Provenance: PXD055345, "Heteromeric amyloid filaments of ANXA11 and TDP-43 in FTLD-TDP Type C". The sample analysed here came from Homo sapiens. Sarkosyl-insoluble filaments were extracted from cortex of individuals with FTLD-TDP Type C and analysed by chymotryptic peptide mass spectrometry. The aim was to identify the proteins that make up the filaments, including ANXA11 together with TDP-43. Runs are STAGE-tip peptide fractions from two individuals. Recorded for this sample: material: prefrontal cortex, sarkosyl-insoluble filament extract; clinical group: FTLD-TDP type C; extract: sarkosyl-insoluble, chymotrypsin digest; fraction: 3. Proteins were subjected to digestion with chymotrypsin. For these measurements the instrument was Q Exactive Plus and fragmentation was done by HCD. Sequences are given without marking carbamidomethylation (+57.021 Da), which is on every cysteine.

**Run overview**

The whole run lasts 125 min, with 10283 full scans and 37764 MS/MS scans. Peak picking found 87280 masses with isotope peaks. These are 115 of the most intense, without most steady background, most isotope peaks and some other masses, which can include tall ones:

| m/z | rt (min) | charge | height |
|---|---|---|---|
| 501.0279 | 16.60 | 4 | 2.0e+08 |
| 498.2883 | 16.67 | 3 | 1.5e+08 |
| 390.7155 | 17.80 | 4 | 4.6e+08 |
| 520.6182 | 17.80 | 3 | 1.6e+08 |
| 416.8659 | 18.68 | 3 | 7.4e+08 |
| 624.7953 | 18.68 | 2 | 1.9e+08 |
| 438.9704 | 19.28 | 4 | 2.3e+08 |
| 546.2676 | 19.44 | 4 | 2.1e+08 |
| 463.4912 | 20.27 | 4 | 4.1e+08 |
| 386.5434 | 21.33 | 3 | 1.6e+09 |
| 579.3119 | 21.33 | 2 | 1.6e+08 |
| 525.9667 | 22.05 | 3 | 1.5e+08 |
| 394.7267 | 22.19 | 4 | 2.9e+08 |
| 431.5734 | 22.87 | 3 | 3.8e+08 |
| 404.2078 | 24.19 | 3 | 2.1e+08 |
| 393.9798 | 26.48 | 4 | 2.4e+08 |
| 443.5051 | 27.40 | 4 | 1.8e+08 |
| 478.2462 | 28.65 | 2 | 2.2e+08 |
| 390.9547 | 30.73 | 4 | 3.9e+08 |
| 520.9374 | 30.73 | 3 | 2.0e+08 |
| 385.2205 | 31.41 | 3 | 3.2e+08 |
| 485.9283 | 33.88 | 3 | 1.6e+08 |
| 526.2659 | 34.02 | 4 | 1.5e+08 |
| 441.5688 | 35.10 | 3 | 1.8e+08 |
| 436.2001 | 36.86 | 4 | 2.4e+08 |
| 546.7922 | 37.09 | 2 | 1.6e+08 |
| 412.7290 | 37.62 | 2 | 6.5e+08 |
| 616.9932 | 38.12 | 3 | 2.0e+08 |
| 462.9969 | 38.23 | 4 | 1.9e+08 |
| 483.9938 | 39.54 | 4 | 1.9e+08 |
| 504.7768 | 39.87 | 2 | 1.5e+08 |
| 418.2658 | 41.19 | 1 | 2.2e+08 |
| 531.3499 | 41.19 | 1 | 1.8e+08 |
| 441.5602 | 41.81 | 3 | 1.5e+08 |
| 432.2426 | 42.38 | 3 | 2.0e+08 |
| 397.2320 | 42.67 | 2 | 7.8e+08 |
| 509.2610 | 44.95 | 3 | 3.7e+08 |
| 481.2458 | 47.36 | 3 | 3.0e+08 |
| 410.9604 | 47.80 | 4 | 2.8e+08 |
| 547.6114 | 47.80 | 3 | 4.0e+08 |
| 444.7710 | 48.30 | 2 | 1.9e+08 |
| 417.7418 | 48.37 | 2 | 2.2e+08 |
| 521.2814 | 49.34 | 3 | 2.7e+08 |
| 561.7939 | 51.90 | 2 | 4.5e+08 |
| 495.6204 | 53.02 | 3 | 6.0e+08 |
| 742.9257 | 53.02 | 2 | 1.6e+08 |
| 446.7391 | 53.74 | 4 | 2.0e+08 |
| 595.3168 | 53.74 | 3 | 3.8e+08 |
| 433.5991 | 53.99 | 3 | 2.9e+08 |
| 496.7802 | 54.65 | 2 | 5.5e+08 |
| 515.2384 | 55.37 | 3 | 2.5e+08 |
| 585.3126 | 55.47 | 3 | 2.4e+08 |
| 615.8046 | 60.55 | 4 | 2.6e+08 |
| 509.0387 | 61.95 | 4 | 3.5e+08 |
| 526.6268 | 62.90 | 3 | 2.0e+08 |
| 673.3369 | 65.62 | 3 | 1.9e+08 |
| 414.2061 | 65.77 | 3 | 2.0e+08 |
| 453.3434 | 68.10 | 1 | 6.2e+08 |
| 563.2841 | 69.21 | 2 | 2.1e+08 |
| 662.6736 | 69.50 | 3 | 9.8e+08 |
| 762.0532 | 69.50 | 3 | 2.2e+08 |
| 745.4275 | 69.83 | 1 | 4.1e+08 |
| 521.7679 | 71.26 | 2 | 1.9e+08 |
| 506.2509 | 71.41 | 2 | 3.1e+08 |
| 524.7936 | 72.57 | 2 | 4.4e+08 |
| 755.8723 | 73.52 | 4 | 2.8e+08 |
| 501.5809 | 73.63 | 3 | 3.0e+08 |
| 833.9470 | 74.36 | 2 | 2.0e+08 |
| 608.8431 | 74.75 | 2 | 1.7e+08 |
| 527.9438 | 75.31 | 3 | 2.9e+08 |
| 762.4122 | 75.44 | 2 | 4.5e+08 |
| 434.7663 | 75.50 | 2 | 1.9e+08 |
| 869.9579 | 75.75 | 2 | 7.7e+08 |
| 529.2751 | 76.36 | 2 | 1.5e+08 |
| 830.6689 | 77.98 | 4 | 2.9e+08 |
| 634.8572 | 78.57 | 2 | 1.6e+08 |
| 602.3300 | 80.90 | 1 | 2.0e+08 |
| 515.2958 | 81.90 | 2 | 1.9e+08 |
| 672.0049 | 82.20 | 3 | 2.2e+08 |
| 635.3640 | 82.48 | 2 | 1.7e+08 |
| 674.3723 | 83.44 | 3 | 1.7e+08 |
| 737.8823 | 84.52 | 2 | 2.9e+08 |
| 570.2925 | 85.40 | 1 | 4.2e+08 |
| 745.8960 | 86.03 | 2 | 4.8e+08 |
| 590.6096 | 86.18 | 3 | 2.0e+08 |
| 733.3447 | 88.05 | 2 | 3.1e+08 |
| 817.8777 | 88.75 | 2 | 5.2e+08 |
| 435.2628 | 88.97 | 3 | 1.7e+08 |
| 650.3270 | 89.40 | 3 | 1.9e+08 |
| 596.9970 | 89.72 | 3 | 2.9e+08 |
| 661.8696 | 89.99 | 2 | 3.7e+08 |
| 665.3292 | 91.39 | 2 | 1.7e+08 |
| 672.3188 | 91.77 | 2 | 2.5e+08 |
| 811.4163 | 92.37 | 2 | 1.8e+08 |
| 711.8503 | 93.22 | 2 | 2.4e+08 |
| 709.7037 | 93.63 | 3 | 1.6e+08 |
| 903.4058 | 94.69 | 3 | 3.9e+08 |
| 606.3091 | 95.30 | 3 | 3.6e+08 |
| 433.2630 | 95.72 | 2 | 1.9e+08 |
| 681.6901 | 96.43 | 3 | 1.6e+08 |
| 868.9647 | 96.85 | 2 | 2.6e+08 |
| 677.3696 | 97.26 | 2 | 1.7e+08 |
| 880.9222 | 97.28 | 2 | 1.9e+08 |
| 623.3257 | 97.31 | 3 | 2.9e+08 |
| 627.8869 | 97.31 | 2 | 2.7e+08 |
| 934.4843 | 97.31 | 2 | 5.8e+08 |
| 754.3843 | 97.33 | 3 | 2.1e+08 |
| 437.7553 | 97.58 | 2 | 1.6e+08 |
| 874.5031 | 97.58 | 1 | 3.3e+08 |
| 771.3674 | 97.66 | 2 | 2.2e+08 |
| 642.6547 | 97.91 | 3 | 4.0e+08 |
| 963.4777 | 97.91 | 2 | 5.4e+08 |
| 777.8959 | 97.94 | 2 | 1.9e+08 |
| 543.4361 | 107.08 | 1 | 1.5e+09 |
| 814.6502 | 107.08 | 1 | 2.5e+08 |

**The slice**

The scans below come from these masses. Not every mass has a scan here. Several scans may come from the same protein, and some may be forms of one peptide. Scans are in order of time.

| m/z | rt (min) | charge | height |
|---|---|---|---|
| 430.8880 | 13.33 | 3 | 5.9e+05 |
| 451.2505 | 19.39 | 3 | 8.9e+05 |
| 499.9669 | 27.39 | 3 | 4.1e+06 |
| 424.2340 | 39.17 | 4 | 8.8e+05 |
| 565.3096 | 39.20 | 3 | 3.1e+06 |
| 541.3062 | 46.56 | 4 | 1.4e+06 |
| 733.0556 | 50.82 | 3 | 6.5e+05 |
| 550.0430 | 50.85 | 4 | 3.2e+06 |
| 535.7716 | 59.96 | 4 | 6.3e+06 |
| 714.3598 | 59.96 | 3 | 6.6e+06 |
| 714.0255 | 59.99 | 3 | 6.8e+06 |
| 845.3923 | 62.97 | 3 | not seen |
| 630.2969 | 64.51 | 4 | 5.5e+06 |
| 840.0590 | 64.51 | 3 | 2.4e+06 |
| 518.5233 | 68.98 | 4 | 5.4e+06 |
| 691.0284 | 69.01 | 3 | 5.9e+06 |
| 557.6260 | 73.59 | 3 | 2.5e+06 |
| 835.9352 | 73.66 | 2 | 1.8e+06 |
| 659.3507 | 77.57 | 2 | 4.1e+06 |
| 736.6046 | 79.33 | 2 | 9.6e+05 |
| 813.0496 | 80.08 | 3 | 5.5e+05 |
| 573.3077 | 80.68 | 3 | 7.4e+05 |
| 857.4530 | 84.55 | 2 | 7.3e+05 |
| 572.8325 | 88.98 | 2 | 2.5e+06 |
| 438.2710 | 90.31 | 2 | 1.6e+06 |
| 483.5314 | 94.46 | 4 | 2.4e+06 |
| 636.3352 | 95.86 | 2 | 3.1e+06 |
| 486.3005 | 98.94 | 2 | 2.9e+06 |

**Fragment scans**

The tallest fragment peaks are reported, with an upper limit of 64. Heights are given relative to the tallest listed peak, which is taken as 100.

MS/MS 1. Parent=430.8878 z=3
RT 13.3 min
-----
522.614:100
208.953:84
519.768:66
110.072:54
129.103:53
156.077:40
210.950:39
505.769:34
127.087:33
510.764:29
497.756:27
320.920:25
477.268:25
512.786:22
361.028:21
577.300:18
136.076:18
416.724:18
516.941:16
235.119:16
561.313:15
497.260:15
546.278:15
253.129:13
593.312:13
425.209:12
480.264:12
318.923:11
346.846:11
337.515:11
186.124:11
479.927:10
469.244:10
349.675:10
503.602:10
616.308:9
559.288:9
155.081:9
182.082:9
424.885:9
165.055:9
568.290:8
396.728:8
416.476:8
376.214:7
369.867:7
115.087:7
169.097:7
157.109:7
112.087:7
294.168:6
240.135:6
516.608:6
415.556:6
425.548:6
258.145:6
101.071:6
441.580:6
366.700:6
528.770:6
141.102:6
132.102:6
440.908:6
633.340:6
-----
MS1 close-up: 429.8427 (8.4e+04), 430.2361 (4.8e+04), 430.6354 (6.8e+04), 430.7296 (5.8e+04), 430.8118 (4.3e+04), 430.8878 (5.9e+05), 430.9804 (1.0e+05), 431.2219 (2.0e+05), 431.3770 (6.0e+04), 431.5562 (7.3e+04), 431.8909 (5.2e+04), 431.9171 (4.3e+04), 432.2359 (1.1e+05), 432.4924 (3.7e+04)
Hits:
1. RHIADRMGTPH (confidence 0.99)
Protein: Dynamin-3 (DNM3, Q9UQ16)
Explained peaks: b9++ = 519.77, imm(H) = 110.07, y1 = 156.08, b9-H2O++ = 510.76, y2-H2O = 235.12, y2 = 253.13, b5 = 593.31, parent-NH3+++ = 425.21, b8++ = 469.24, y6++ = 349.68, b10-H2O++ = 559.29, parent-H2O+++ = 424.89, b10++ = 568.29, imm(R-NH3) = 112.09, b2 = 294.17, b6-NH3++ = 366.70

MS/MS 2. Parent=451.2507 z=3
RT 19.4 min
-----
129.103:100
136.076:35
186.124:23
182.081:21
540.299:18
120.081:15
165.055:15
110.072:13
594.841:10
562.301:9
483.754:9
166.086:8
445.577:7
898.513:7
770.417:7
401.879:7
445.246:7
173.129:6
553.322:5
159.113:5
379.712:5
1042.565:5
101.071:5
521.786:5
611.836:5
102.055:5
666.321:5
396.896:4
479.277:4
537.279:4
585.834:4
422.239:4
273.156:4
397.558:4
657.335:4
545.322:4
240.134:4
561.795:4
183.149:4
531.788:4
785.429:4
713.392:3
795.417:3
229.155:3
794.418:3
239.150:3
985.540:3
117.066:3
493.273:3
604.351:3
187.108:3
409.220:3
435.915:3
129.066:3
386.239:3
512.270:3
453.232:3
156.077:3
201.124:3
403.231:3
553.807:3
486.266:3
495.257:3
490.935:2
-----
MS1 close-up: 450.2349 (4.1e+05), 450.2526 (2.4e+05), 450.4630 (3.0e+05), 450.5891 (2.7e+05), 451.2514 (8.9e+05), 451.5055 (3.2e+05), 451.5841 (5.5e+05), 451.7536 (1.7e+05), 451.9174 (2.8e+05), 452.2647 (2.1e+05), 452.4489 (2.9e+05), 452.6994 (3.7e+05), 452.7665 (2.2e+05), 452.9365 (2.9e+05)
Hits:
1. SGKITRDVGAGKY (confidence 0.99)
Protein: TP53-binding protein 1 (TP53BP1, Q12888)
Explained peaks: imm(Y) = 136.08, y1 = 182.08, y10++ = 540.30, y9++ = 483.75, parent-NH3+++ = 445.58, parent-H2O+++ = 445.25, b7++ = 379.71, b11 = 1042.57, b11++ = 521.79, b12++ = 585.83, y12+++ = 422.24, b3 = 273.16, y10-NH3++ = 531.79, b10 = 985.54, a2 = 117.07, b10++ = 493.27, b4 = 386.24, y11+++ = 403.23, int. ITRD = 486.27, y5 = 495.26

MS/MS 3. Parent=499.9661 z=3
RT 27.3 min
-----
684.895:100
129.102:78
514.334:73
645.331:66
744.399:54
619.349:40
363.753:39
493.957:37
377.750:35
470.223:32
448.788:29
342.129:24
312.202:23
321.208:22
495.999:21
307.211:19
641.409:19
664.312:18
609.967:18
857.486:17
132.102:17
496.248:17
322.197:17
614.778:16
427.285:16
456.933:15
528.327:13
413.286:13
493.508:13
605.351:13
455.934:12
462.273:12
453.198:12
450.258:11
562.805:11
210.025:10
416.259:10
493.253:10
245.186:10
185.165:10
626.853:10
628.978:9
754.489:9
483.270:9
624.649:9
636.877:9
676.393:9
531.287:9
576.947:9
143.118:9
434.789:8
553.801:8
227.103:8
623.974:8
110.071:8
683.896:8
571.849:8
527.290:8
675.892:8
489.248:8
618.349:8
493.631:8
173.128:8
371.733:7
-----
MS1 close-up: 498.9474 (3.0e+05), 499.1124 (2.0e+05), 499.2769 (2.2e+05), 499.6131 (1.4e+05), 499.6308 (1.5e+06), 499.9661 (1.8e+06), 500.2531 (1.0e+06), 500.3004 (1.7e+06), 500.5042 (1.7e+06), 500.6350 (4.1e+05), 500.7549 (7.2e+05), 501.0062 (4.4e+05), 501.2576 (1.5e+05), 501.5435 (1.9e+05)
Hits:
1. KPEDPTRKTKALL selected as M+1 (confidence 0.99)
Protein: Dynamin-3 (DNM3, Q9UQ16)
Explained peaks: y12++ = 684.90, y9++ = 514.33, parent-NH3+++ = 493.96, b4 = 470.22, int. PED = 342.13, y1 = 132.10, y12+++ = 456.93, b4-NH3 = 453.20, y2 = 245.19, b11++ = 626.85, y12-H2O++ iso1 = 676.39, b4-NH3++ = 227.10, y10++ = 571.85, b9++ = 527.29, y12-H2O++ = 675.89, parent-H2O+++ = 493.63
Probably mixed in: KRDKIIVNDRQL/3 at m/z 499.97, with y3 = 416.26, b4 = 528.33, y4 = 531.29, b5 = 641.41, y5 = 645.33, y6 = 744.40, b6 = 754.49, y7 = 857.49

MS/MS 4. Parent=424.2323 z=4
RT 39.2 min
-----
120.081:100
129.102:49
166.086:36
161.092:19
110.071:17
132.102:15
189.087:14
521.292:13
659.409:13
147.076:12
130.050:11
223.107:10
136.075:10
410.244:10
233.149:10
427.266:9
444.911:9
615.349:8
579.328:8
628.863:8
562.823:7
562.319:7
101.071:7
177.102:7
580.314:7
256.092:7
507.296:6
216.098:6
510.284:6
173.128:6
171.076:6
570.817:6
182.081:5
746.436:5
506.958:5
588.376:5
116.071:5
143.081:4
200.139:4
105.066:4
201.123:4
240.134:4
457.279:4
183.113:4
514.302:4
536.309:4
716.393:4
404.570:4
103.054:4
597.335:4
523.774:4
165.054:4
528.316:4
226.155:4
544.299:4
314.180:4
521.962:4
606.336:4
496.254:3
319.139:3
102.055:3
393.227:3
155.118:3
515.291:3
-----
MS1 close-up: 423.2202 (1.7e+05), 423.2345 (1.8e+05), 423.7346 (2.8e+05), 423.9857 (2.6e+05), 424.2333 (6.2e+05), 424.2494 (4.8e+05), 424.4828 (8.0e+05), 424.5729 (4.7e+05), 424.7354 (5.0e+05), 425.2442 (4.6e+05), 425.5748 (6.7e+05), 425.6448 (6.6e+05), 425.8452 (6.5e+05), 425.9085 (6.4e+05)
Hits:
1. KAVSAKSKEDLVSQGF (confidence 0.90)
Protein: Ubiquitin thioesterase OTUB1 (OTUB1, Q96FW1)
Explained peaks: imm(F) = 120.08, y1 = 166.09, y2 = 223.11, b11++ = 579.33, b12++ = 628.86, imm(Q) = 101.07, b15+++ = 510.28, b11-NH3++ = 570.82, b2 = 200.14, b5 = 457.28, b2-NH3 = 183.11, imm(E) = 102.06

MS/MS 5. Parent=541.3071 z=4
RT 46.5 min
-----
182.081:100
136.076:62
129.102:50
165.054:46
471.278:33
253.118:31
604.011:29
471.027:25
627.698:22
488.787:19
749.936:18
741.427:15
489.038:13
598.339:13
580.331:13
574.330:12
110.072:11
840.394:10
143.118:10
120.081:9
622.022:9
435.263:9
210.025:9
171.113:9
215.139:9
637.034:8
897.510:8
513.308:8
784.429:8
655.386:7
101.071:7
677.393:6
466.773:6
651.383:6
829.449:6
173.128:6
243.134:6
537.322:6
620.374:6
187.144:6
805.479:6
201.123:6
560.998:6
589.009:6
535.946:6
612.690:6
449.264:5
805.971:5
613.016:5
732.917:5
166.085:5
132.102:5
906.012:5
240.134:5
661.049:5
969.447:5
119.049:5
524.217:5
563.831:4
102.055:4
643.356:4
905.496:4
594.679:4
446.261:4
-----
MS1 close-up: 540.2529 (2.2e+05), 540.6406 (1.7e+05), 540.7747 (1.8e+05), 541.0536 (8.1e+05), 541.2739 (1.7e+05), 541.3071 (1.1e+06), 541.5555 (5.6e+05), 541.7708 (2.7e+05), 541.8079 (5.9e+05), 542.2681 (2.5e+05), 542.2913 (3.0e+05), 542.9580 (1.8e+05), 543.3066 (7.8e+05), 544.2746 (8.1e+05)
Hits:
1. REKLQEIKTLNQKEAVAY selected as M+1 (confidence 0.99)
Protein: Antigen peptide transporter 1 (TAP1, Q03518)
Explained peaks: y1 = 182.08, imm(Y) = 136.08, y2 = 253.12, b15+++ = 604.01, b12++ = 741.43, b14+++ = 580.33, int. AV-CO = 143.12, int. AV = 171.11, int. TL = 215.14, b16+++ = 637.03, b7 = 897.51, b8++ = 513.31, b6 = 784.43, b5 = 655.39, imm(Q) = 101.07, b11++ = 677.39, int. EI = 243.13, b13+++ = 537.32, b10++ = 620.37, int. TL-CO = 187.14, b13++ = 805.48, b7++ = 449.26, b12-NH3++ = 732.92, b9++ = 563.83, imm(E) = 102.06

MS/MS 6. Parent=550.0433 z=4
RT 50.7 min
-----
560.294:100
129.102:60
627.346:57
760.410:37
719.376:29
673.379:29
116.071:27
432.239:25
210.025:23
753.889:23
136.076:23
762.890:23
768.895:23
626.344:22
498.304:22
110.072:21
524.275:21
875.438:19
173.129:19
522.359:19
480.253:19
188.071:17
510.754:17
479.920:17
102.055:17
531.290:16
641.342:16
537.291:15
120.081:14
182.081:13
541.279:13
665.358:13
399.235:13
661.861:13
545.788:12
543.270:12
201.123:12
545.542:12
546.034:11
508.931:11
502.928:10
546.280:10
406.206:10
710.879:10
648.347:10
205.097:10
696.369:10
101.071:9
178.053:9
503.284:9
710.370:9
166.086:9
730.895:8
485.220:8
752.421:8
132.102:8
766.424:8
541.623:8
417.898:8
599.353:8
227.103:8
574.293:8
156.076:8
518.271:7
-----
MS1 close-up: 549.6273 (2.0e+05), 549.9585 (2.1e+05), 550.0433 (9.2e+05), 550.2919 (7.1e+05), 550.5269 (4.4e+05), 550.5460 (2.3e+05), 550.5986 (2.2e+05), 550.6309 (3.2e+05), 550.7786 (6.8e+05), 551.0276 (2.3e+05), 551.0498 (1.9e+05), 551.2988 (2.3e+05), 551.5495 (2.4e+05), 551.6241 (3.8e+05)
Hits:
1. RELVEPRKQDADSLQRAW (confidence 0.99)
Protein: Farnesyl pyrophosphate synthase (FDPS, P14324)
Explained peaks: y4 = 560.29, b5 = 627.35, y6 = 760.41, b12++ = 719.38, y5 = 673.38, y3 = 432.24, b13-H2O++ = 753.89, b13++ = 762.89, b10++ = 626.34, b4 = 498.30, y13+++ = 524.28, y7 = 875.44, int. SL-CO = 173.13, b12+++ iso1 = 480.25, b12+++ = 479.92, imm(E) = 102.06, b16+++ = 641.34, b3 = 399.24, b11++ = 661.86, parent-NH3++++ = 545.79, y4-NH3 = 543.27, int. SL = 201.12, parent-H2O++++ = 545.54, parent-NH3++++ iso1 = 546.03, b13+++ = 508.93, parent-NH3++++ iso2 = 546.28, y1 = 205.10, imm(Q) = 101.07, b12-H2O++ = 710.37, b10+++ = 417.90, a5 = 599.35, int. EP = 227.10

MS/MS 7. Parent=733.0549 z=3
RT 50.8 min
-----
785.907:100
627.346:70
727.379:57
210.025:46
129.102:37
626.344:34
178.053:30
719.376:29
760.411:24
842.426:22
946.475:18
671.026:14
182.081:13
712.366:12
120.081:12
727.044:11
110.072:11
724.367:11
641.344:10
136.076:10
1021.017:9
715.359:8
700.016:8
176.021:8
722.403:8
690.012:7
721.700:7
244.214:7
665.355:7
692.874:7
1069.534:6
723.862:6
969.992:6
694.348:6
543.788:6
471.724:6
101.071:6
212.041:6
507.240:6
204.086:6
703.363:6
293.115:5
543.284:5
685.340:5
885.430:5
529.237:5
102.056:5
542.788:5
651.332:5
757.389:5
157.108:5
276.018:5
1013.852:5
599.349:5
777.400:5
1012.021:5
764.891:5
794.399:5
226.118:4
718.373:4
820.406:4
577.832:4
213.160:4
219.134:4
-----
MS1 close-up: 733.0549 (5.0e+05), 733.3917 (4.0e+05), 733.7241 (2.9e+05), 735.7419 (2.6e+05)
The same neutral mass as scan 6, in a different charge state and at about the same time. Recurring here: that scan's b5, b10++, b12++ and y6.
Hits:
1. RELVEPRKQDADSLQRAW (confidence 0.60)
Protein: Farnesyl pyrophosphate synthase (FDPS, P14324), if the peptide is right
Explained peaks: y13++ = 785.91, b5 = 627.35, parent-NH3+++ = 727.38, b10++ = 626.34, b12++ = 719.38, y6 = 760.41, y8 = 946.48, parent-H2O+++ = 727.04, imm(Q) = 101.07, imm(E) = 102.06, a5 = 599.35, y13-NH3++ = 777.40, y17-H2O++ = 1012.02, int. LV = 213.16

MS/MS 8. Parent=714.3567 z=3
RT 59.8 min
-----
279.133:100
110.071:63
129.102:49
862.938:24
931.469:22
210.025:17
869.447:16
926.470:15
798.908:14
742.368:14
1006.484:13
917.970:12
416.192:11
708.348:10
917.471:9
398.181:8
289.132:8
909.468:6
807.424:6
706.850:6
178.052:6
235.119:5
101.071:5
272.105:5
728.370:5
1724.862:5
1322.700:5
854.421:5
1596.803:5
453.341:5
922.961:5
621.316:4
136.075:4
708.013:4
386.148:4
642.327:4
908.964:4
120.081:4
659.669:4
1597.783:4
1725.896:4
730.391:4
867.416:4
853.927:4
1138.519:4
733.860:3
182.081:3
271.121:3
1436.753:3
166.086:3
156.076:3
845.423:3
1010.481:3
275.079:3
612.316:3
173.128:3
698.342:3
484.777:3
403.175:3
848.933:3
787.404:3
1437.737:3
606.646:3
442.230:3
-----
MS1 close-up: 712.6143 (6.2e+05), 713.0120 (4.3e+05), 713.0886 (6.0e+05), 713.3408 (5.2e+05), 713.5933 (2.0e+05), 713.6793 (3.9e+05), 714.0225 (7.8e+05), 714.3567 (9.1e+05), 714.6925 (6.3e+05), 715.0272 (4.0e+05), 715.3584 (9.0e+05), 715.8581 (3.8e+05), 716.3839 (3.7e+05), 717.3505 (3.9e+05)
Hits:
1. KCNPVQRISAEEALQHPY selected as M+1 (confidence 0.99)
Protein: Cyclin-dependent kinase 5 (CDK5, Q00535)
Explained peaks: y2 = 279.13, imm(H) = 110.07, b15++ = 862.94, b16++ = 931.47, y15++ = 869.45, y16++ = 926.47, b14++ = 798.91, b13++ = 742.37, y17++ = 1006.48, y16-H2O++ iso1 = 917.97, y3 = 416.19, parent-NH3+++ = 708.35, y16-H2O++ = 917.47, y3-H2O = 398.18, b2 = 289.13, b12++ = 706.85, int. HP = 235.12, imm(Q) = 101.07, b2-NH3 = 272.11, y6 = 728.37, b15 = 1724.86, b15-NH3++ = 854.42, b14 = 1596.80, b16-NH3++ = 922.96, imm(Y) = 136.08, parent-H2O+++ = 708.01, b3-NH3 = 386.15, b11++ = 642.33, b15-H2O++ = 853.93, b13-NH3++ = 733.86, y1 = 182.08, b2-H2O = 271.12, int. CN = 275.08, b12-NH3++ = 698.34, b3 = 403.18, b7++ = 442.23

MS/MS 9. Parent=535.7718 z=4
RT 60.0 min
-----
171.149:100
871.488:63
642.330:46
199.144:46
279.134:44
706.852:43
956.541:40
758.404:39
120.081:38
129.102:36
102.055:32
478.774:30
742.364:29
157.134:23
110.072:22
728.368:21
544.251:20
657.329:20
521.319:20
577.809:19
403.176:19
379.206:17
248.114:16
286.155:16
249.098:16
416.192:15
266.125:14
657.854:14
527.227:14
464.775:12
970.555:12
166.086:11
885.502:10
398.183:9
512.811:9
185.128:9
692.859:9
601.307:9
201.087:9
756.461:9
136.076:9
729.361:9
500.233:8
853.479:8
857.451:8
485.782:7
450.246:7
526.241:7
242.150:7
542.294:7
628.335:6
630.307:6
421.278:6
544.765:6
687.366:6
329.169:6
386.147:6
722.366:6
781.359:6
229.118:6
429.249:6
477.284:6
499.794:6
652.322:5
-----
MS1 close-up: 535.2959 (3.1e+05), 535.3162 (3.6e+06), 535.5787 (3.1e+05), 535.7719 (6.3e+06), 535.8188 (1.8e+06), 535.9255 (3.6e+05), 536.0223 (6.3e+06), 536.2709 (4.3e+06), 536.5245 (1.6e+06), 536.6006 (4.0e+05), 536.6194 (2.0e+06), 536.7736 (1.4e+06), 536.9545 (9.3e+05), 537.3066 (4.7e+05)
Hits:
1. KCNPVQRISAEEALQHPY (confidence 0.99)
Protein: Cyclin-dependent kinase 5 (CDK5, Q00535)
Explained peaks: b11++ = 642.33, y2 = 279.13, b12++ = 706.85, imm(E) = 102.06, b13++ = 742.36, imm(H) = 110.07, y6 = 728.37, y4 = 544.25, y5 = 657.33, b10++ = 577.81, b3 = 403.18, int. LQH = 379.21, y3 = 416.19, y4-NH3 = 527.23, y3-H2O = 398.18, imm(Y) = 136.08, b4 = 500.23, int. ALQH = 450.25, y4-H2O = 526.24, b9++ = 542.29, y5++ = 329.17, b3-NH3 = 386.15

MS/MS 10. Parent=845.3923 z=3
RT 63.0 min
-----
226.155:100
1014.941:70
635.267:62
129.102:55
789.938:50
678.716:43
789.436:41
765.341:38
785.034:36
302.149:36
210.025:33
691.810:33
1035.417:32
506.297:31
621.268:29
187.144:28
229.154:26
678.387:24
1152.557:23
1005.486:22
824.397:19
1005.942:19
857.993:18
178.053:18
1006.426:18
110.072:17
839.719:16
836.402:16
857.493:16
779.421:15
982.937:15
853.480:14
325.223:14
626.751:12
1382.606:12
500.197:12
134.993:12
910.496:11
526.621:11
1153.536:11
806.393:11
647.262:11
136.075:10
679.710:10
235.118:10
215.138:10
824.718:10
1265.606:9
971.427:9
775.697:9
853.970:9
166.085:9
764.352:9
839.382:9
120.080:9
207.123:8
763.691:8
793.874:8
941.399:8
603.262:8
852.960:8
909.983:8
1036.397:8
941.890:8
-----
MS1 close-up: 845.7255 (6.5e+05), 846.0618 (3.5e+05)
Hits:
1. M[Oxidation]DRGEGGTTNPHIFPEGSEPKVY (confidence 0.60)
Protein: Ubiquitin thioesterase OTUB1 (OTUB1, Q96FW1), if the peptide is right
Explained peaks: b19++ = 1014.94, b12++ = 635.27, b14++ = 765.34, b13++ = 691.81, b10 = 1035.42, y4 = 506.30, y10 = 1152.56, y9 = 1005.49, b19-H2O++ = 1005.94, b19-NH3++ = 1006.43, imm(H) = 110.07, parent-NH3+++ = 839.72, int. PKV = 325.22, b12-NH3++ = 626.75, b13 = 1382.61, int. PEGSE = 500.20, imm(Y) = 136.08, parent-H2O+++ = 839.38, imm(F) = 120.08

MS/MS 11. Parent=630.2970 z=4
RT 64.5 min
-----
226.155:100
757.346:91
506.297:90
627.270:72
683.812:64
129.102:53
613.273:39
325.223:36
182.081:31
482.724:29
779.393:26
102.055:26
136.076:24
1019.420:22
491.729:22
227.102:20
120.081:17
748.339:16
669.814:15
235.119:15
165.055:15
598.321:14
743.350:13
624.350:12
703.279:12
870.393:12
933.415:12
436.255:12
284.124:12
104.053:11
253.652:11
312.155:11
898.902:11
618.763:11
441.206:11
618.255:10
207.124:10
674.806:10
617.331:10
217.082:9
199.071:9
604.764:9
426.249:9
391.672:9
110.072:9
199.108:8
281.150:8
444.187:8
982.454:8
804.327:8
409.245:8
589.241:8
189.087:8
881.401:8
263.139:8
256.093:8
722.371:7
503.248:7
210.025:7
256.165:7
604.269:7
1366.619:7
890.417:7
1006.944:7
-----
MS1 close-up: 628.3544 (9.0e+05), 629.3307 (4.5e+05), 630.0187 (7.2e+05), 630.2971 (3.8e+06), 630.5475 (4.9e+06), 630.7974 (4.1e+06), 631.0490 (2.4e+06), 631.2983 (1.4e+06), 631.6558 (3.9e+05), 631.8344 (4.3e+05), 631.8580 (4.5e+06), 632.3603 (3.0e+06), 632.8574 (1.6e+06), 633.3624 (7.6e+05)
Hits:
1. MDRGEGGTTNPHIFPEGSEPKVY (confidence 0.99)
Protein: Ubiquitin thioesterase OTUB1 (OTUB1, Q96FW1)
Explained peaks: int. PK = 226.16, b14++ = 757.35, y4 = 506.30, b12++ = 627.27, b13++ = 683.81, int. PKV = 325.22, y1 = 182.08, y7 = 779.39, imm(E) = 102.06, imm(Y) = 136.08, b10 = 1019.42, int. PE = 227.10, imm(F) = 120.08, b14-H2O++ = 748.34, int. PH = 235.12, b7 = 703.28, b16++ = 870.39, b18-H2O++ = 933.42, int. PEG = 284.12, imm(M) = 104.05, y4++ = 253.65, b17++ = 898.90, int. PH-CO = 207.12, b13-H2O++ = 674.81, y5-H2O = 617.33, int. SE = 217.08, int. SE-H2O = 199.07, imm(H) = 110.07, int. PE-CO = 199.11, y2 = 281.15, b9-H2O++ = 444.19, b8 = 804.33, y3 = 409.25, b5 = 589.24, int. SE-CO = 189.09, y2-H2O = 263.14, y6 = 722.37, y9++ = 503.25, b13 = 1366.62, y8-H2O = 890.42, b19++ = 1006.94

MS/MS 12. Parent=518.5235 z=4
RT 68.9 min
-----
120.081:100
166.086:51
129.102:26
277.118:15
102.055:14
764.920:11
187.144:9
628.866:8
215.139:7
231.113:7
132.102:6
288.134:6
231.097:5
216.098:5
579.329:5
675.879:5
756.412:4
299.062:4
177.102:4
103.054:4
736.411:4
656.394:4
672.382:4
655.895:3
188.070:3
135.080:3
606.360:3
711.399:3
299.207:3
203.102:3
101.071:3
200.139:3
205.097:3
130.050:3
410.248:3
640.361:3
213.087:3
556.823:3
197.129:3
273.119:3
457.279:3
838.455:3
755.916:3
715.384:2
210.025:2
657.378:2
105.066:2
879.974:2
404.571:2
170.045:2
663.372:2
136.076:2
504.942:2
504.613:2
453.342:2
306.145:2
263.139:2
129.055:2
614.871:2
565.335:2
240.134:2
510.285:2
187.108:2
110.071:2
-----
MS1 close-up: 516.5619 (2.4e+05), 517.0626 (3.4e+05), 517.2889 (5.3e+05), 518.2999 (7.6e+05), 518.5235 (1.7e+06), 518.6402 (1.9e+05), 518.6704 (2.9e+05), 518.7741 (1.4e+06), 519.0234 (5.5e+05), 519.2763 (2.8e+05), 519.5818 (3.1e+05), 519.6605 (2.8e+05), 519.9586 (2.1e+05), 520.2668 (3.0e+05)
Compared with scan 4, the neutral mass is about 377.16 Da heavier. Recurring here: scan 4's b2, b5, b11++, b12++, b15+++ and y1.
Hits:
1. KAVSAKSKEDLVSQGFTEF (confidence 0.99)
Protein: Ubiquitin thioesterase OTUB1 (OTUB1, Q96FW1)
Explained peaks: imm(F) = 120.08, y1 = 166.09, y2-H2O = 277.12, imm(E) = 102.06, b15++ = 764.92, b12++ = 628.87, int. GFT-H2O = 288.13, int. TE = 231.10, int. SQ = 216.10, b11++ = 579.33, b15-NH3++ = 756.41, int. GF-CO = 177.10, b14++ = 736.41, b13++ = 672.38, b3 = 299.21, int. TE-CO = 203.10, imm(Q) = 101.07, b2 = 200.14, int. GF = 205.10, int. TE-H2O = 213.09, int. SQG = 273.12, b5 = 457.28, b16++ = 838.46, b15-H2O++ = 755.92, b17-H2O++ = 879.97, b13-H2O++ = 663.37, int. GFT = 306.15, b15+++ = 510.29, int. VS = 187.11

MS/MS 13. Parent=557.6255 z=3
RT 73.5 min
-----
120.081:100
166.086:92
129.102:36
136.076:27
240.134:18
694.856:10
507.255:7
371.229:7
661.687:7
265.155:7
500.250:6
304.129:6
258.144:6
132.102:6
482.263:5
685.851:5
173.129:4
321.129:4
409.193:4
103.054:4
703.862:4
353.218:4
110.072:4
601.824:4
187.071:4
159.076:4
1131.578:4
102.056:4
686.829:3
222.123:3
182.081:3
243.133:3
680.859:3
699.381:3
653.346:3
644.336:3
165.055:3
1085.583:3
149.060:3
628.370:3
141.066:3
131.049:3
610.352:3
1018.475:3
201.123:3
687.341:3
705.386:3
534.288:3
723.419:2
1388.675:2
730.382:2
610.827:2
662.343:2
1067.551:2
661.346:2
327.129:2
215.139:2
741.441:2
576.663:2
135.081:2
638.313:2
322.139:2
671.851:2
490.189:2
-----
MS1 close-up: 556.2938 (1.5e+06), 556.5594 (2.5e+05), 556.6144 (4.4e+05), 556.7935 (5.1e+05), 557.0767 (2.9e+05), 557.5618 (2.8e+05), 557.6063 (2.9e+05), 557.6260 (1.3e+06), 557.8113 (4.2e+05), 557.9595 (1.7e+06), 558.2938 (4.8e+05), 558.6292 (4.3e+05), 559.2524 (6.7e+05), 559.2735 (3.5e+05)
Hits:
1. EKLEKIGEGTYGTVF (confidence 0.99)
Protein: Cyclin-dependent kinase 5 (CDK5, Q00535)
Explained peaks: imm(F) = 120.08, y1 = 166.09, imm(Y) = 136.08, b2-H2O = 240.13, b13-H2O++ = 694.86, b3 = 371.23, y2 = 265.16, int. GTY-H2O = 304.13, b2 = 258.14, b4-H2O = 482.26, int. TV-CO = 173.13, b13++ = 703.86, b3-H2O = 353.22, int. GE = 187.07, int. GT = 159.08, a1 = 102.06, int. LE = 243.13, b12++ = 653.35, b12-H2O++ = 644.34, b10 = 1085.58, b5 = 628.37, int. GT-H2O = 141.07, b5-H2O = 610.35, int. TV = 201.12, y6 = 687.34, b10-H2O++ = 534.29, int. LE-CO = 215.14, int. GTY = 322.14

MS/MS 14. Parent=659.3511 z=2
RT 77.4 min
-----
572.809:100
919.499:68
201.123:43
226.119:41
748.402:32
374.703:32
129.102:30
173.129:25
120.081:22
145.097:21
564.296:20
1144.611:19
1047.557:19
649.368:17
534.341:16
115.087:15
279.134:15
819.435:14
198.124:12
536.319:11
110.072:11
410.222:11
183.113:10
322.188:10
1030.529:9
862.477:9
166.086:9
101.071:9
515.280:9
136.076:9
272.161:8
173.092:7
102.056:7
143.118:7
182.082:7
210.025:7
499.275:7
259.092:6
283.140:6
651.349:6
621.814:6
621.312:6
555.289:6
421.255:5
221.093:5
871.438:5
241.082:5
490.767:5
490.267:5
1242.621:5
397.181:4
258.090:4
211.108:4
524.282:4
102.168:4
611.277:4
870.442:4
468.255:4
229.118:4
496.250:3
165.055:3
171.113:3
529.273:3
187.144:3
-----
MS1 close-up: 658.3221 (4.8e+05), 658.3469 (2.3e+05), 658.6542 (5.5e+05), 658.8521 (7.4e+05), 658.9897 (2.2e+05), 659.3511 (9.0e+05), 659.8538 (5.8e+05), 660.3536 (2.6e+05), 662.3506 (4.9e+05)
Hits:
1. TAPQGNVDLVRF selected as M+1 (confidence 0.99)
Protein: Farnesyl pyrophosphate synthase (FDPS, P14324)
Explained peaks: y10++ = 572.81, y8 = 919.50, int. DL-CO = 201.12, int. PQ = 226.12, imm(F) = 120.08, a2 = 145.10, y10-NH3++ = 564.30, y10 = 1144.61, y9 = 1047.56, y5 = 649.37, y4 = 534.34, int. PQ-CO = 198.12, y2 = 322.19, y9-NH3 = 1030.53, y7 = 862.48, y1 = 166.09, imm(Q) = 101.07, y9-H2O++ = 515.28, b2 = 173.09, int. PQG = 283.14, y3 = 421.26, int. PQGN = 397.18, y9++ = 524.28, int. PQGNVD = 611.28, int. DL = 229.12, int. PQGNV = 496.25

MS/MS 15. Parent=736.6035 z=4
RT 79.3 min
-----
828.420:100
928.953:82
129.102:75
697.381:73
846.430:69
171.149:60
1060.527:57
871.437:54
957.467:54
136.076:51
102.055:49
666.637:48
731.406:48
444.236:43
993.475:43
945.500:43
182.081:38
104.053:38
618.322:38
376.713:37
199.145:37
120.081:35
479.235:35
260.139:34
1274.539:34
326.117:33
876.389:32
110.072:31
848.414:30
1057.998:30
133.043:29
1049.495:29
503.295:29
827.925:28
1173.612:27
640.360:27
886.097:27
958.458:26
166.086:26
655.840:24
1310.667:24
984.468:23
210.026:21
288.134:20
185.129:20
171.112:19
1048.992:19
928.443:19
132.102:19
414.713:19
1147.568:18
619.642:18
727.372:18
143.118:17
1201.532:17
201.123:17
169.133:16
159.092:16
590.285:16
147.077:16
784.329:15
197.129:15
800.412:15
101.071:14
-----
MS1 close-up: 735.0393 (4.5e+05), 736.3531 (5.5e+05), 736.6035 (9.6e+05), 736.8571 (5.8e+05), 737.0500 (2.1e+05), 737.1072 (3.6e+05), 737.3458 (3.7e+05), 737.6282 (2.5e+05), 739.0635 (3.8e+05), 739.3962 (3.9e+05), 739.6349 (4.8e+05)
Hits:
1. TWRPVGMEEDSSEKHLDVDLDRQSL selected as M+1 (confidence 0.99)
Protein: Brefeldin A-inhibited guanine nucleotide-exchange protein 2 (ARFGEF2, Q9Y6D5)
Explained peaks: b7 = 828.42, y16++ = 928.95, b6 = 697.38, y7 = 846.43, y9 = 1060.53, y15++ = 871.44, b8 = 957.47, imm(E) = 102.06, b17+++ = 666.64, y6 = 731.41, b3 = 444.24, y17++ = 993.48, y8 = 945.50, imm(M) = 104.05, y5 = 618.32, b8++ = 479.24, a2 = 260.14, b15-H2O++ = 876.39, imm(H) = 110.07, y18++ = 1058.00, b18++ iso1 = 1049.50, y4 = 503.30, y14++ = 827.93, y10 = 1173.61, b5 = 640.36, y11++ = 655.84, y11 = 1310.67, y17-H2O++ = 984.47, b2 = 288.13, b18++ = 1048.99, y1 = 132.10, b7++ = 414.71, y16+++ = 619.64, b10 = 1201.53, y2-H2O = 201.12, int. PV-CO = 169.13, imm(W) = 159.09, int. PV = 197.13, imm(Q) = 101.07

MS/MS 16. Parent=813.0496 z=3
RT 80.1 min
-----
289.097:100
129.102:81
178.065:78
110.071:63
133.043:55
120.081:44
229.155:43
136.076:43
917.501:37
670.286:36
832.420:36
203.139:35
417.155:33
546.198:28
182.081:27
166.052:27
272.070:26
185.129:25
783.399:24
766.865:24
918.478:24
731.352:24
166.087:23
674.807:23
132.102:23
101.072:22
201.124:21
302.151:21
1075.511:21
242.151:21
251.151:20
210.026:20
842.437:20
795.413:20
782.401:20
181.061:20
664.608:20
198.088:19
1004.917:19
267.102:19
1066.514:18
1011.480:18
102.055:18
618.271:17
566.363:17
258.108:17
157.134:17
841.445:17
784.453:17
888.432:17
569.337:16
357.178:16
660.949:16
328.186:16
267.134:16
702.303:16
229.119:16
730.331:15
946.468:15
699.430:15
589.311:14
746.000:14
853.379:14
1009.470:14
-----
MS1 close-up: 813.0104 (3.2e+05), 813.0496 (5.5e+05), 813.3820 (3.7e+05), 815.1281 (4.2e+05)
Hits:
1. CQQEVEPMCKESDHIHIIAL (confidence 0.90)
Protein: Ubiquitin thioesterase OTUB1 (OTUB1, Q96FW1)
Explained peaks: b2 = 289.10, imm(H) = 110.07, a1 = 133.04, y14++ = 832.42, y2 = 203.14, b3 = 417.16, b4 = 546.20, b2-NH3 = 272.07, y2-H2O = 185.13, y1 = 132.10, imm(Q) = 101.07, b16++ = 1004.92, y18-NH3++ = 1066.51, imm(E) = 102.06, y5 = 566.36, y15-NH3++ = 888.43, int. QEV = 357.18, y16++ = 946.47

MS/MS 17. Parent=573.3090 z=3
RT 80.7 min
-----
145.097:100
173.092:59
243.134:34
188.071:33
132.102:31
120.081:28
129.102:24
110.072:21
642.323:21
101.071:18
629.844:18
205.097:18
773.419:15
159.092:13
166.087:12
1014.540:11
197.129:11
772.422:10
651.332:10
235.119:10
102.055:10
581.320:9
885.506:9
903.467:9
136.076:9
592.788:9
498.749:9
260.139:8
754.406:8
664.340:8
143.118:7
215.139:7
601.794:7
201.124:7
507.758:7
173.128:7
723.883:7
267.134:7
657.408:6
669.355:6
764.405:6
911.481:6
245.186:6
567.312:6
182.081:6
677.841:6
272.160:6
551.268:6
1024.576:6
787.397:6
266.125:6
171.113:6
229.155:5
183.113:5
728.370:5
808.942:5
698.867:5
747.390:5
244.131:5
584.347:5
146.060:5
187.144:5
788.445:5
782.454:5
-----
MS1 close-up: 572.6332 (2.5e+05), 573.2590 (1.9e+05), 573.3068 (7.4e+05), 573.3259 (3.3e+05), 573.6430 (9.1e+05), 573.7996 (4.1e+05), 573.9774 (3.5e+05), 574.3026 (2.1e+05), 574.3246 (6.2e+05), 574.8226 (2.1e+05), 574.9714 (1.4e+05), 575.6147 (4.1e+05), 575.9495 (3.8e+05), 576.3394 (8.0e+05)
Hits:
1. TAVTSPHIEIHEGTIL (confidence 0.99)
Protein: Brefeldin A-inhibited guanine nucleotide-exchange protein 2 (ARFGEF2, Q9Y6D5)
Explained peaks: a2 = 145.10, b2 = 173.09, int. IE = 243.13, y1 = 132.10, imm(H) = 110.07, y11++ = 629.84, y14++ = 773.42, int. TI-H2O = 197.13, int. PH = 235.12, imm(E) = 102.06, y10++ = 581.32, int. AV-CO = 143.12, int. TI = 215.14, int. VT = 201.12, int. VT-CO = 173.13, y13++ = 723.88, y6 = 669.36, y14-H2O++ = 764.41, y8 = 911.48, y2 = 245.19, parent-H2O+++ = 567.31, b13-H2O++ = 677.84, b3 = 272.16, y9 = 1024.58, int. AV = 171.11, int. VT-H2O = 183.11, b14-H2O++ = 728.37, y15++ = 808.94, int. TI-CO = 187.14, y7 = 782.45

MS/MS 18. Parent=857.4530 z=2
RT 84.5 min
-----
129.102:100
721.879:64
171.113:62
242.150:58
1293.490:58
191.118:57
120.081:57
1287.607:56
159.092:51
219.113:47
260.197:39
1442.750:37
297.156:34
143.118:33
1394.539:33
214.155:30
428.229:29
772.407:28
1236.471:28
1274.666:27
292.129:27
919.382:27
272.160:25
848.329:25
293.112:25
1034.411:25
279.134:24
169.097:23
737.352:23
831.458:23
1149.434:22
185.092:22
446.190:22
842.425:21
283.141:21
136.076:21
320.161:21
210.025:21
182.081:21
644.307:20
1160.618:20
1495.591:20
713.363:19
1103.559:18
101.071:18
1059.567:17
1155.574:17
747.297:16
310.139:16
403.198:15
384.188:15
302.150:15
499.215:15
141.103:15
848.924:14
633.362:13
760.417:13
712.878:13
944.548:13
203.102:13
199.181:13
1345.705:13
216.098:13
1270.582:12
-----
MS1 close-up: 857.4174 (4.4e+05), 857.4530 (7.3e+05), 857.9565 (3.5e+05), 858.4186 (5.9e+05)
Hits:
1. AVTPANTDLANSDALKL (confidence 0.99)
Protein: Dynamin-3 (DNM3, Q9UQ16)
Explained peaks: y14++ = 721.88, b2 = 171.11, y2 = 260.20, y14 = 1442.75, a2 = 143.12, y15++ = 772.41, y12 = 1274.67, b3 = 272.16, y8 = 831.46, int. PAN = 283.14, y11 = 1160.62, y14-NH3++ = 713.36, y10 = 1059.57, b12 = 1155.57, int. TPAN = 384.19, int. PANTD = 499.22, y7 = 760.42, y14-H2O++ = 712.88, y9 = 944.55, y13 = 1345.71, b13 = 1270.58

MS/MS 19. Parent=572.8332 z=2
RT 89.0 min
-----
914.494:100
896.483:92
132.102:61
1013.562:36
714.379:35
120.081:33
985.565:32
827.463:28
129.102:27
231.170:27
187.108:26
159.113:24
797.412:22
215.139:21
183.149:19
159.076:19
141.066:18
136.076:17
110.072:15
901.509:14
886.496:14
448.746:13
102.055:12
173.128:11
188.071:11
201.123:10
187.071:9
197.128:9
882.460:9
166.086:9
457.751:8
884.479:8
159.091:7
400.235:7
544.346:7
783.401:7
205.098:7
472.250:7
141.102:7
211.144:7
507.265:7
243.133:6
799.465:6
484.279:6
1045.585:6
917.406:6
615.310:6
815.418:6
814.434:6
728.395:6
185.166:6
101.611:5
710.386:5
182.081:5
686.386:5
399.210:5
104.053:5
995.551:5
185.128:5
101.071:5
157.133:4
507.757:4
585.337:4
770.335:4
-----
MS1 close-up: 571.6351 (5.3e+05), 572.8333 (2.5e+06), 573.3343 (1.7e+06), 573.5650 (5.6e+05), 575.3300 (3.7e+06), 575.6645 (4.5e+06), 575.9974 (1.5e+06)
Hits:
1. VSERLELSVL (confidence 0.99)
Protein: Ubiquitin thioesterase OTUB1 (OTUB1, Q96FW1)
Explained peaks: b8 = 914.49, b8-H2O = 896.48, y1 = 132.10, b9 = 1013.56, b6 = 714.38, a9 = 985.57, b7 = 827.46, y2 = 231.17, b2 = 187.11, a2 = 159.11, int. LE-CO = 215.14, a8 = 886.50, b8-H2O++ = 448.75, imm(E) = 102.06, int. LS-CO = 173.13, int. LS = 201.12, b8++ = 457.75, b4 = 472.25, int. LE = 243.13, a7 = 799.47, y9 = 1045.59, a6 = 686.39, b9-H2O = 995.55, b5 = 585.34

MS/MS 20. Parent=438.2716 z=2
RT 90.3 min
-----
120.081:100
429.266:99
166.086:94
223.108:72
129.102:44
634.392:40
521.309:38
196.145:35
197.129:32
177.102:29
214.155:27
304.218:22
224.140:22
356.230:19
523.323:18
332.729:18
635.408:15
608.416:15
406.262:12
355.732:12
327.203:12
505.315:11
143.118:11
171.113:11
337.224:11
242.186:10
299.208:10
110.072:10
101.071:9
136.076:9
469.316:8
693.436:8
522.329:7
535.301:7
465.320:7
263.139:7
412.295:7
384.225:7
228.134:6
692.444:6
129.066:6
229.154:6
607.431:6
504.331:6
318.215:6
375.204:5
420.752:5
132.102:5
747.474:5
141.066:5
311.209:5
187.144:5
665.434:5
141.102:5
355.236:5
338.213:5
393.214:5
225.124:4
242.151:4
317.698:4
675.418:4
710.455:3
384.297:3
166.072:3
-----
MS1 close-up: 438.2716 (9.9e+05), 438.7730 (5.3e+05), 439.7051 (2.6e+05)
Hits:
1. QLLKGLGF (confidence 0.99)
Protein: Cyclin-dependent kinase 5 (CDK5, Q00535)
Explained peaks: imm(F) = 120.08, parent-H2O++ = 429.27, y1 = 166.09, y2 = 223.11, y6 = 634.39, y5 = 521.31, a2 = 214.16, b2-H2O = 224.14, int. KGLG = 356.23, b5-NH3 = 523.32, b7++ = 355.73, int. GL-CO = 143.12, int. GL = 171.11, b3-H2O = 337.22, int. LK = 242.19, int. LKG = 299.21, a1 = 101.07, b7-NH3 = 693.44, b4-H2O = 465.32, int. LLKG = 412.30, int. GLG = 228.13, b7-H2O = 692.44, b6-H2O++ = 318.22, y4-H2O = 375.20, y7 = 747.47, b3 = 355.24, y4 = 393.21, b2-NH3 = 225.12, b2 = 242.15, y6++ = 317.70, b7 = 710.46

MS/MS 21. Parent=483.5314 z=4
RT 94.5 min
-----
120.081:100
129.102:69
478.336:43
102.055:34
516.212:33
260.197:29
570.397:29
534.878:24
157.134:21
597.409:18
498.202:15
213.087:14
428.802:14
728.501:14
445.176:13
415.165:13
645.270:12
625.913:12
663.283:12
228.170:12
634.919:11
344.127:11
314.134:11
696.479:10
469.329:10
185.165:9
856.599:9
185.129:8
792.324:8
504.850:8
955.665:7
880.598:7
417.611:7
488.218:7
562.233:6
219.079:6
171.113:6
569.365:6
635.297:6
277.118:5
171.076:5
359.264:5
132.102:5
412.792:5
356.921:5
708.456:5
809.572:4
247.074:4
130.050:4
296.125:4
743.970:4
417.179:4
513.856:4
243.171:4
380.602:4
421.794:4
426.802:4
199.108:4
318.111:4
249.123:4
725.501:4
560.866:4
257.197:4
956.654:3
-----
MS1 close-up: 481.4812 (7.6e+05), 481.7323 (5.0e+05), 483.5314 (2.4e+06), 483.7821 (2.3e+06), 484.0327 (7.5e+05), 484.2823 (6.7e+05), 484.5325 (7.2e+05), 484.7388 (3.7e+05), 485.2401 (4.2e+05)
Hits:
1. TPDMAFEAIVKKQIVKL (confidence 0.99)
Protein: Dynamin-3 (DNM3, Q9UQ16) (or a close relative)
Explained peaks: imm(F) = 120.08, y8++ = 478.34, imm(E) = 102.06, b5 = 516.21, y2 = 260.20, y10++ = 570.40, y9++ = 534.88, int. AI-CO = 157.13, b5-H2O = 498.20, int. PD = 213.09, y7++ = 428.80, y6 = 728.50, b4 = 445.18, int. PDMA = 415.17, b6-H2O = 645.27, y11-H2O++ = 625.91, b6 = 663.28, int. VK = 228.17, y11++ = 634.92, int. PDM = 344.13, b3 = 314.13, y7 = 856.60, int. AI = 185.13, b7 = 792.32, y8 = 955.67, a5 = 488.22, int. PDMAF = 562.23, int. DM-CO = 219.08, a2 = 171.11, int. FE = 277.12, y3 = 359.26, y1 = 132.10, y9+++ = 356.92, y12++ = 708.46, int. DM = 247.07, b3-H2O = 296.13, y13++ = 743.97, a4 = 417.18, y2-NH3 = 243.17, y10+++ = 380.60, b2 = 199.11, int. DMA = 318.11, int. FE-CO = 249.12, int. KK = 257.20

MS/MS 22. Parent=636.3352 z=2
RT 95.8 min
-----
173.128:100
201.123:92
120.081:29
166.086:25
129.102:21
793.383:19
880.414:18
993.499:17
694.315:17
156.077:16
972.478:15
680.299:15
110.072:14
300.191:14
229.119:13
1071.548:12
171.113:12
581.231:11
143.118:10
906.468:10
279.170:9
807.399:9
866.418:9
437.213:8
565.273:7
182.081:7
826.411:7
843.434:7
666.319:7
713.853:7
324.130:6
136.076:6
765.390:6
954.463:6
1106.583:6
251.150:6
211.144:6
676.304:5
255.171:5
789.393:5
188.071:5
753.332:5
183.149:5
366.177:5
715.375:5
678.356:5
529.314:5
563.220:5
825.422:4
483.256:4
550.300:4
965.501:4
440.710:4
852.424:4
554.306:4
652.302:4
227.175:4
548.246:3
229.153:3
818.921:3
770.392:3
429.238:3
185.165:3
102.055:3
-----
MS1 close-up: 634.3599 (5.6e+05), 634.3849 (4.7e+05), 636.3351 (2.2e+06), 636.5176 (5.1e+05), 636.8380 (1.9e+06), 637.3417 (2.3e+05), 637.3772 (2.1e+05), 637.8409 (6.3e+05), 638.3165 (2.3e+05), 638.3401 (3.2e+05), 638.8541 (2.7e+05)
Hits:
1. SLVEQADHILF (confidence 0.99)
Protein: Antigen peptide transporter 1 (TAP1, Q03518)
Explained peaks: a2 = 173.13, b2 = 201.12, imm(F) = 120.08, y1 = 166.09, b8 = 880.41, b9 = 993.50, y8 = 972.48, imm(H) = 110.07, b3 = 300.19, int. VE = 229.12, y9 = 1071.55, y2 = 279.17, int. ADHI = 437.21, y7-NH3 = 826.41, y7 = 843.43, int. ADH = 324.13, y8-H2O = 954.46, b10 = 1106.58, int. HI = 251.15, int. DHI = 366.18, y6 = 715.38, y4 = 529.31, y7-H2O = 825.42, a9 = 965.50, b8++ = 440.71, a8 = 852.42, int. IL = 227.18, b4 = 429.24, imm(E) = 102.06

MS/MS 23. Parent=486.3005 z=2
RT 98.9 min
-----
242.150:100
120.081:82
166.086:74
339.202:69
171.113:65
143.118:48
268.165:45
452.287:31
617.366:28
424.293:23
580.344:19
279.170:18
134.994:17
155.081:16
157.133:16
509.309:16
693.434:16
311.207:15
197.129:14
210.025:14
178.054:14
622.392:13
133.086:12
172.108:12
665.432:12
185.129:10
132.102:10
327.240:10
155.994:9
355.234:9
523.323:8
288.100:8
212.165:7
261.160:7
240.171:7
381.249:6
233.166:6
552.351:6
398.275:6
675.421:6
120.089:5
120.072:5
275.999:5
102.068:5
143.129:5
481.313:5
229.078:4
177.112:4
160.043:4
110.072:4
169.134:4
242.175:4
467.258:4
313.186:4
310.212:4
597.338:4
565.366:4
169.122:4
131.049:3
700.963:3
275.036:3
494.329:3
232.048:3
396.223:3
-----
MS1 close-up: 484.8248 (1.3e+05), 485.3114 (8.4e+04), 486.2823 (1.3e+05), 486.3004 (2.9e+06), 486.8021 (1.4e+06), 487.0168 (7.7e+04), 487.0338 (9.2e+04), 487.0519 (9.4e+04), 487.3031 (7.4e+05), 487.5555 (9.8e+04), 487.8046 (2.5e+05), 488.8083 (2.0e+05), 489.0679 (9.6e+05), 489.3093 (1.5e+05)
Hits:
1. GLALPGLALF (confidence 0.99)
Protein: Antigen peptide transporter 1 (TAP1, Q03518)
Explained peaks: b3 = 242.15, imm(F) = 120.08, y1 = 166.09, int. ALPG = 339.20, b2 = 171.11, a2 = 143.12, int. LPG = 268.17, b5 = 452.29, y6 = 617.37, a5 = 424.29, y2 = 279.17, int. PG = 155.08, int. LA-CO = 157.13, b6 = 509.31, b8 = 693.43, b7 = 622.39, a8 = 665.43, int. LA = 185.13, a4 = 327.24, b4 = 355.23, y2-H2O = 261.16, int. LPGL = 381.25, b8-H2O = 675.42, a6 = 481.31

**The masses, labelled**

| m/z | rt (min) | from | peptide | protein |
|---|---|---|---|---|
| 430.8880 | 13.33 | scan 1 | RHIADRMGTPH | DNM3 |
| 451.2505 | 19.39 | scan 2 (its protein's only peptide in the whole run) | SGKITRDVGAGKY | TP53BP1 (rests on one peptide) |
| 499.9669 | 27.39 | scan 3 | KPEDPTRKTKALL selected as M+1 | DNM3 |
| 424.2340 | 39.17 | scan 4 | KAVSAKSKEDLVSQGF | OTUB1 |
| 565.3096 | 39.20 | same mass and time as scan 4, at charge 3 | KAVSAKSKEDLVSQGF | OTUB1 |
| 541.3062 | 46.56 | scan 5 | REKLQEIKTLNQKEAVAY selected as M+1 | TAP1 |
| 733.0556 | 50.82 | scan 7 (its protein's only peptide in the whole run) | RELVEPRKQDADSLQRAW (uncertain) | FDPS, if the peptide is right (rests on one peptide) |
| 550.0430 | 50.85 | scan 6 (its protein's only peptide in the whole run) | RELVEPRKQDADSLQRAW | FDPS (rests on one peptide) |
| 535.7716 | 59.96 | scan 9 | KCNPVQRISAEEALQHPY | CDK5 |
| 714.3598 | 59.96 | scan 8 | KCNPVQRISAEEALQHPY selected as M+1 | CDK5 |
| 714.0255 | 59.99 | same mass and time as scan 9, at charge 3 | KCNPVQRISAEEALQHPY | CDK5 |
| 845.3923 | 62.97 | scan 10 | M[Oxidation]DRGEGGTTNPHIFPEGSEPKVY (uncertain) | OTUB1, if the peptide is right |
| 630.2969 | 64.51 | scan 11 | MDRGEGGTTNPHIFPEGSEPKVY | OTUB1 |
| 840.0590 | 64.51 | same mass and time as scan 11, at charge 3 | MDRGEGGTTNPHIFPEGSEPKVY | OTUB1 |
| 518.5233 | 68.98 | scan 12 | KAVSAKSKEDLVSQGFTEF | OTUB1 |
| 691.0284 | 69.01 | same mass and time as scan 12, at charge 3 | KAVSAKSKEDLVSQGFTEF | OTUB1 |
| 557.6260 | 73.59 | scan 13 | EKLEKIGEGTYGTVF | CDK5 |
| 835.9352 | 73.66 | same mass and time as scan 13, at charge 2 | EKLEKIGEGTYGTVF | CDK5 |
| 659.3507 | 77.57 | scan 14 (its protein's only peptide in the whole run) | TAPQGNVDLVRF selected as M+1 | FDPS (rests on one peptide) |
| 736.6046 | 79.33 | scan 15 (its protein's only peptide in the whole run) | TWRPVGMEEDSSEKHLDVDLDRQSL selected as M+1 | ARFGEF2 (rests on one peptide) |
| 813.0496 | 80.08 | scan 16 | CQQEVEPMCKESDHIHIIAL | OTUB1 |
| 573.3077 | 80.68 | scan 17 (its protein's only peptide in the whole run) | TAVTSPHIEIHEGTIL | ARFGEF2 (rests on one peptide) |
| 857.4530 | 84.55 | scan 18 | AVTPANTDLANSDALKL | DNM3 |
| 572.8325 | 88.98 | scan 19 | VSERLELSVL | OTUB1 |
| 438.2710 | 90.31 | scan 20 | QLLKGLGF | CDK5 |
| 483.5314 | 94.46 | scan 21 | TPDMAFEAIVKKQIVKL | DNM3 (or a close relative) |
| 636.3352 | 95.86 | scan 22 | SLVEQADHILF | TAP1 |
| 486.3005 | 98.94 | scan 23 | GLALPGLALF | TAP1 |

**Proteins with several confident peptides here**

- Scans 1, 3, 18 and 21: 4 peptides of Dynamin-3 (DNM3, Q9UQ16). These scans cover residues 173-189, 266-276, 318-330 and 404-420 of its 869 residues. 1 of the peptides could also come from a close relative.
- Scans 4, 11, 12, 16 and 19: 5 peptides of Ubiquitin thioesterase OTUB1 (OTUB1, Q96FW1). These scans cover residues 48-57, 115-133, 204-223 and 236-258 of its 271 residues. Scan 10 may belong here too.
- Scans 5, 22 and 23: 3 peptides of Antigen peptide transporter 1 (TAP1, Q03518). These scans cover residues 104-113, 391-408 and 704-714 of its 748 residues.
- Scans 6 and 14: 2 peptides of Farnesyl pyrophosphate synthase (FDPS, P14324). These scans cover residues 135-152 and 243-254 of its 419 residues. Scan 7 may belong here too.
- Scans 8, 9, 13 and 20: 3 peptides of Cyclin-dependent kinase 5 (CDK5, Q00535). These scans cover residues 5-19, 109-116 and 268-285 of its 292 residues.
- Scans 15 and 17: 2 peptides of Brefeldin A-inhibited guanine nucleotide-exchange protein 2 (ARFGEF2, Q9Y6D5). These scans cover residues 145-160 and 1488-1512 of its 1785 residues.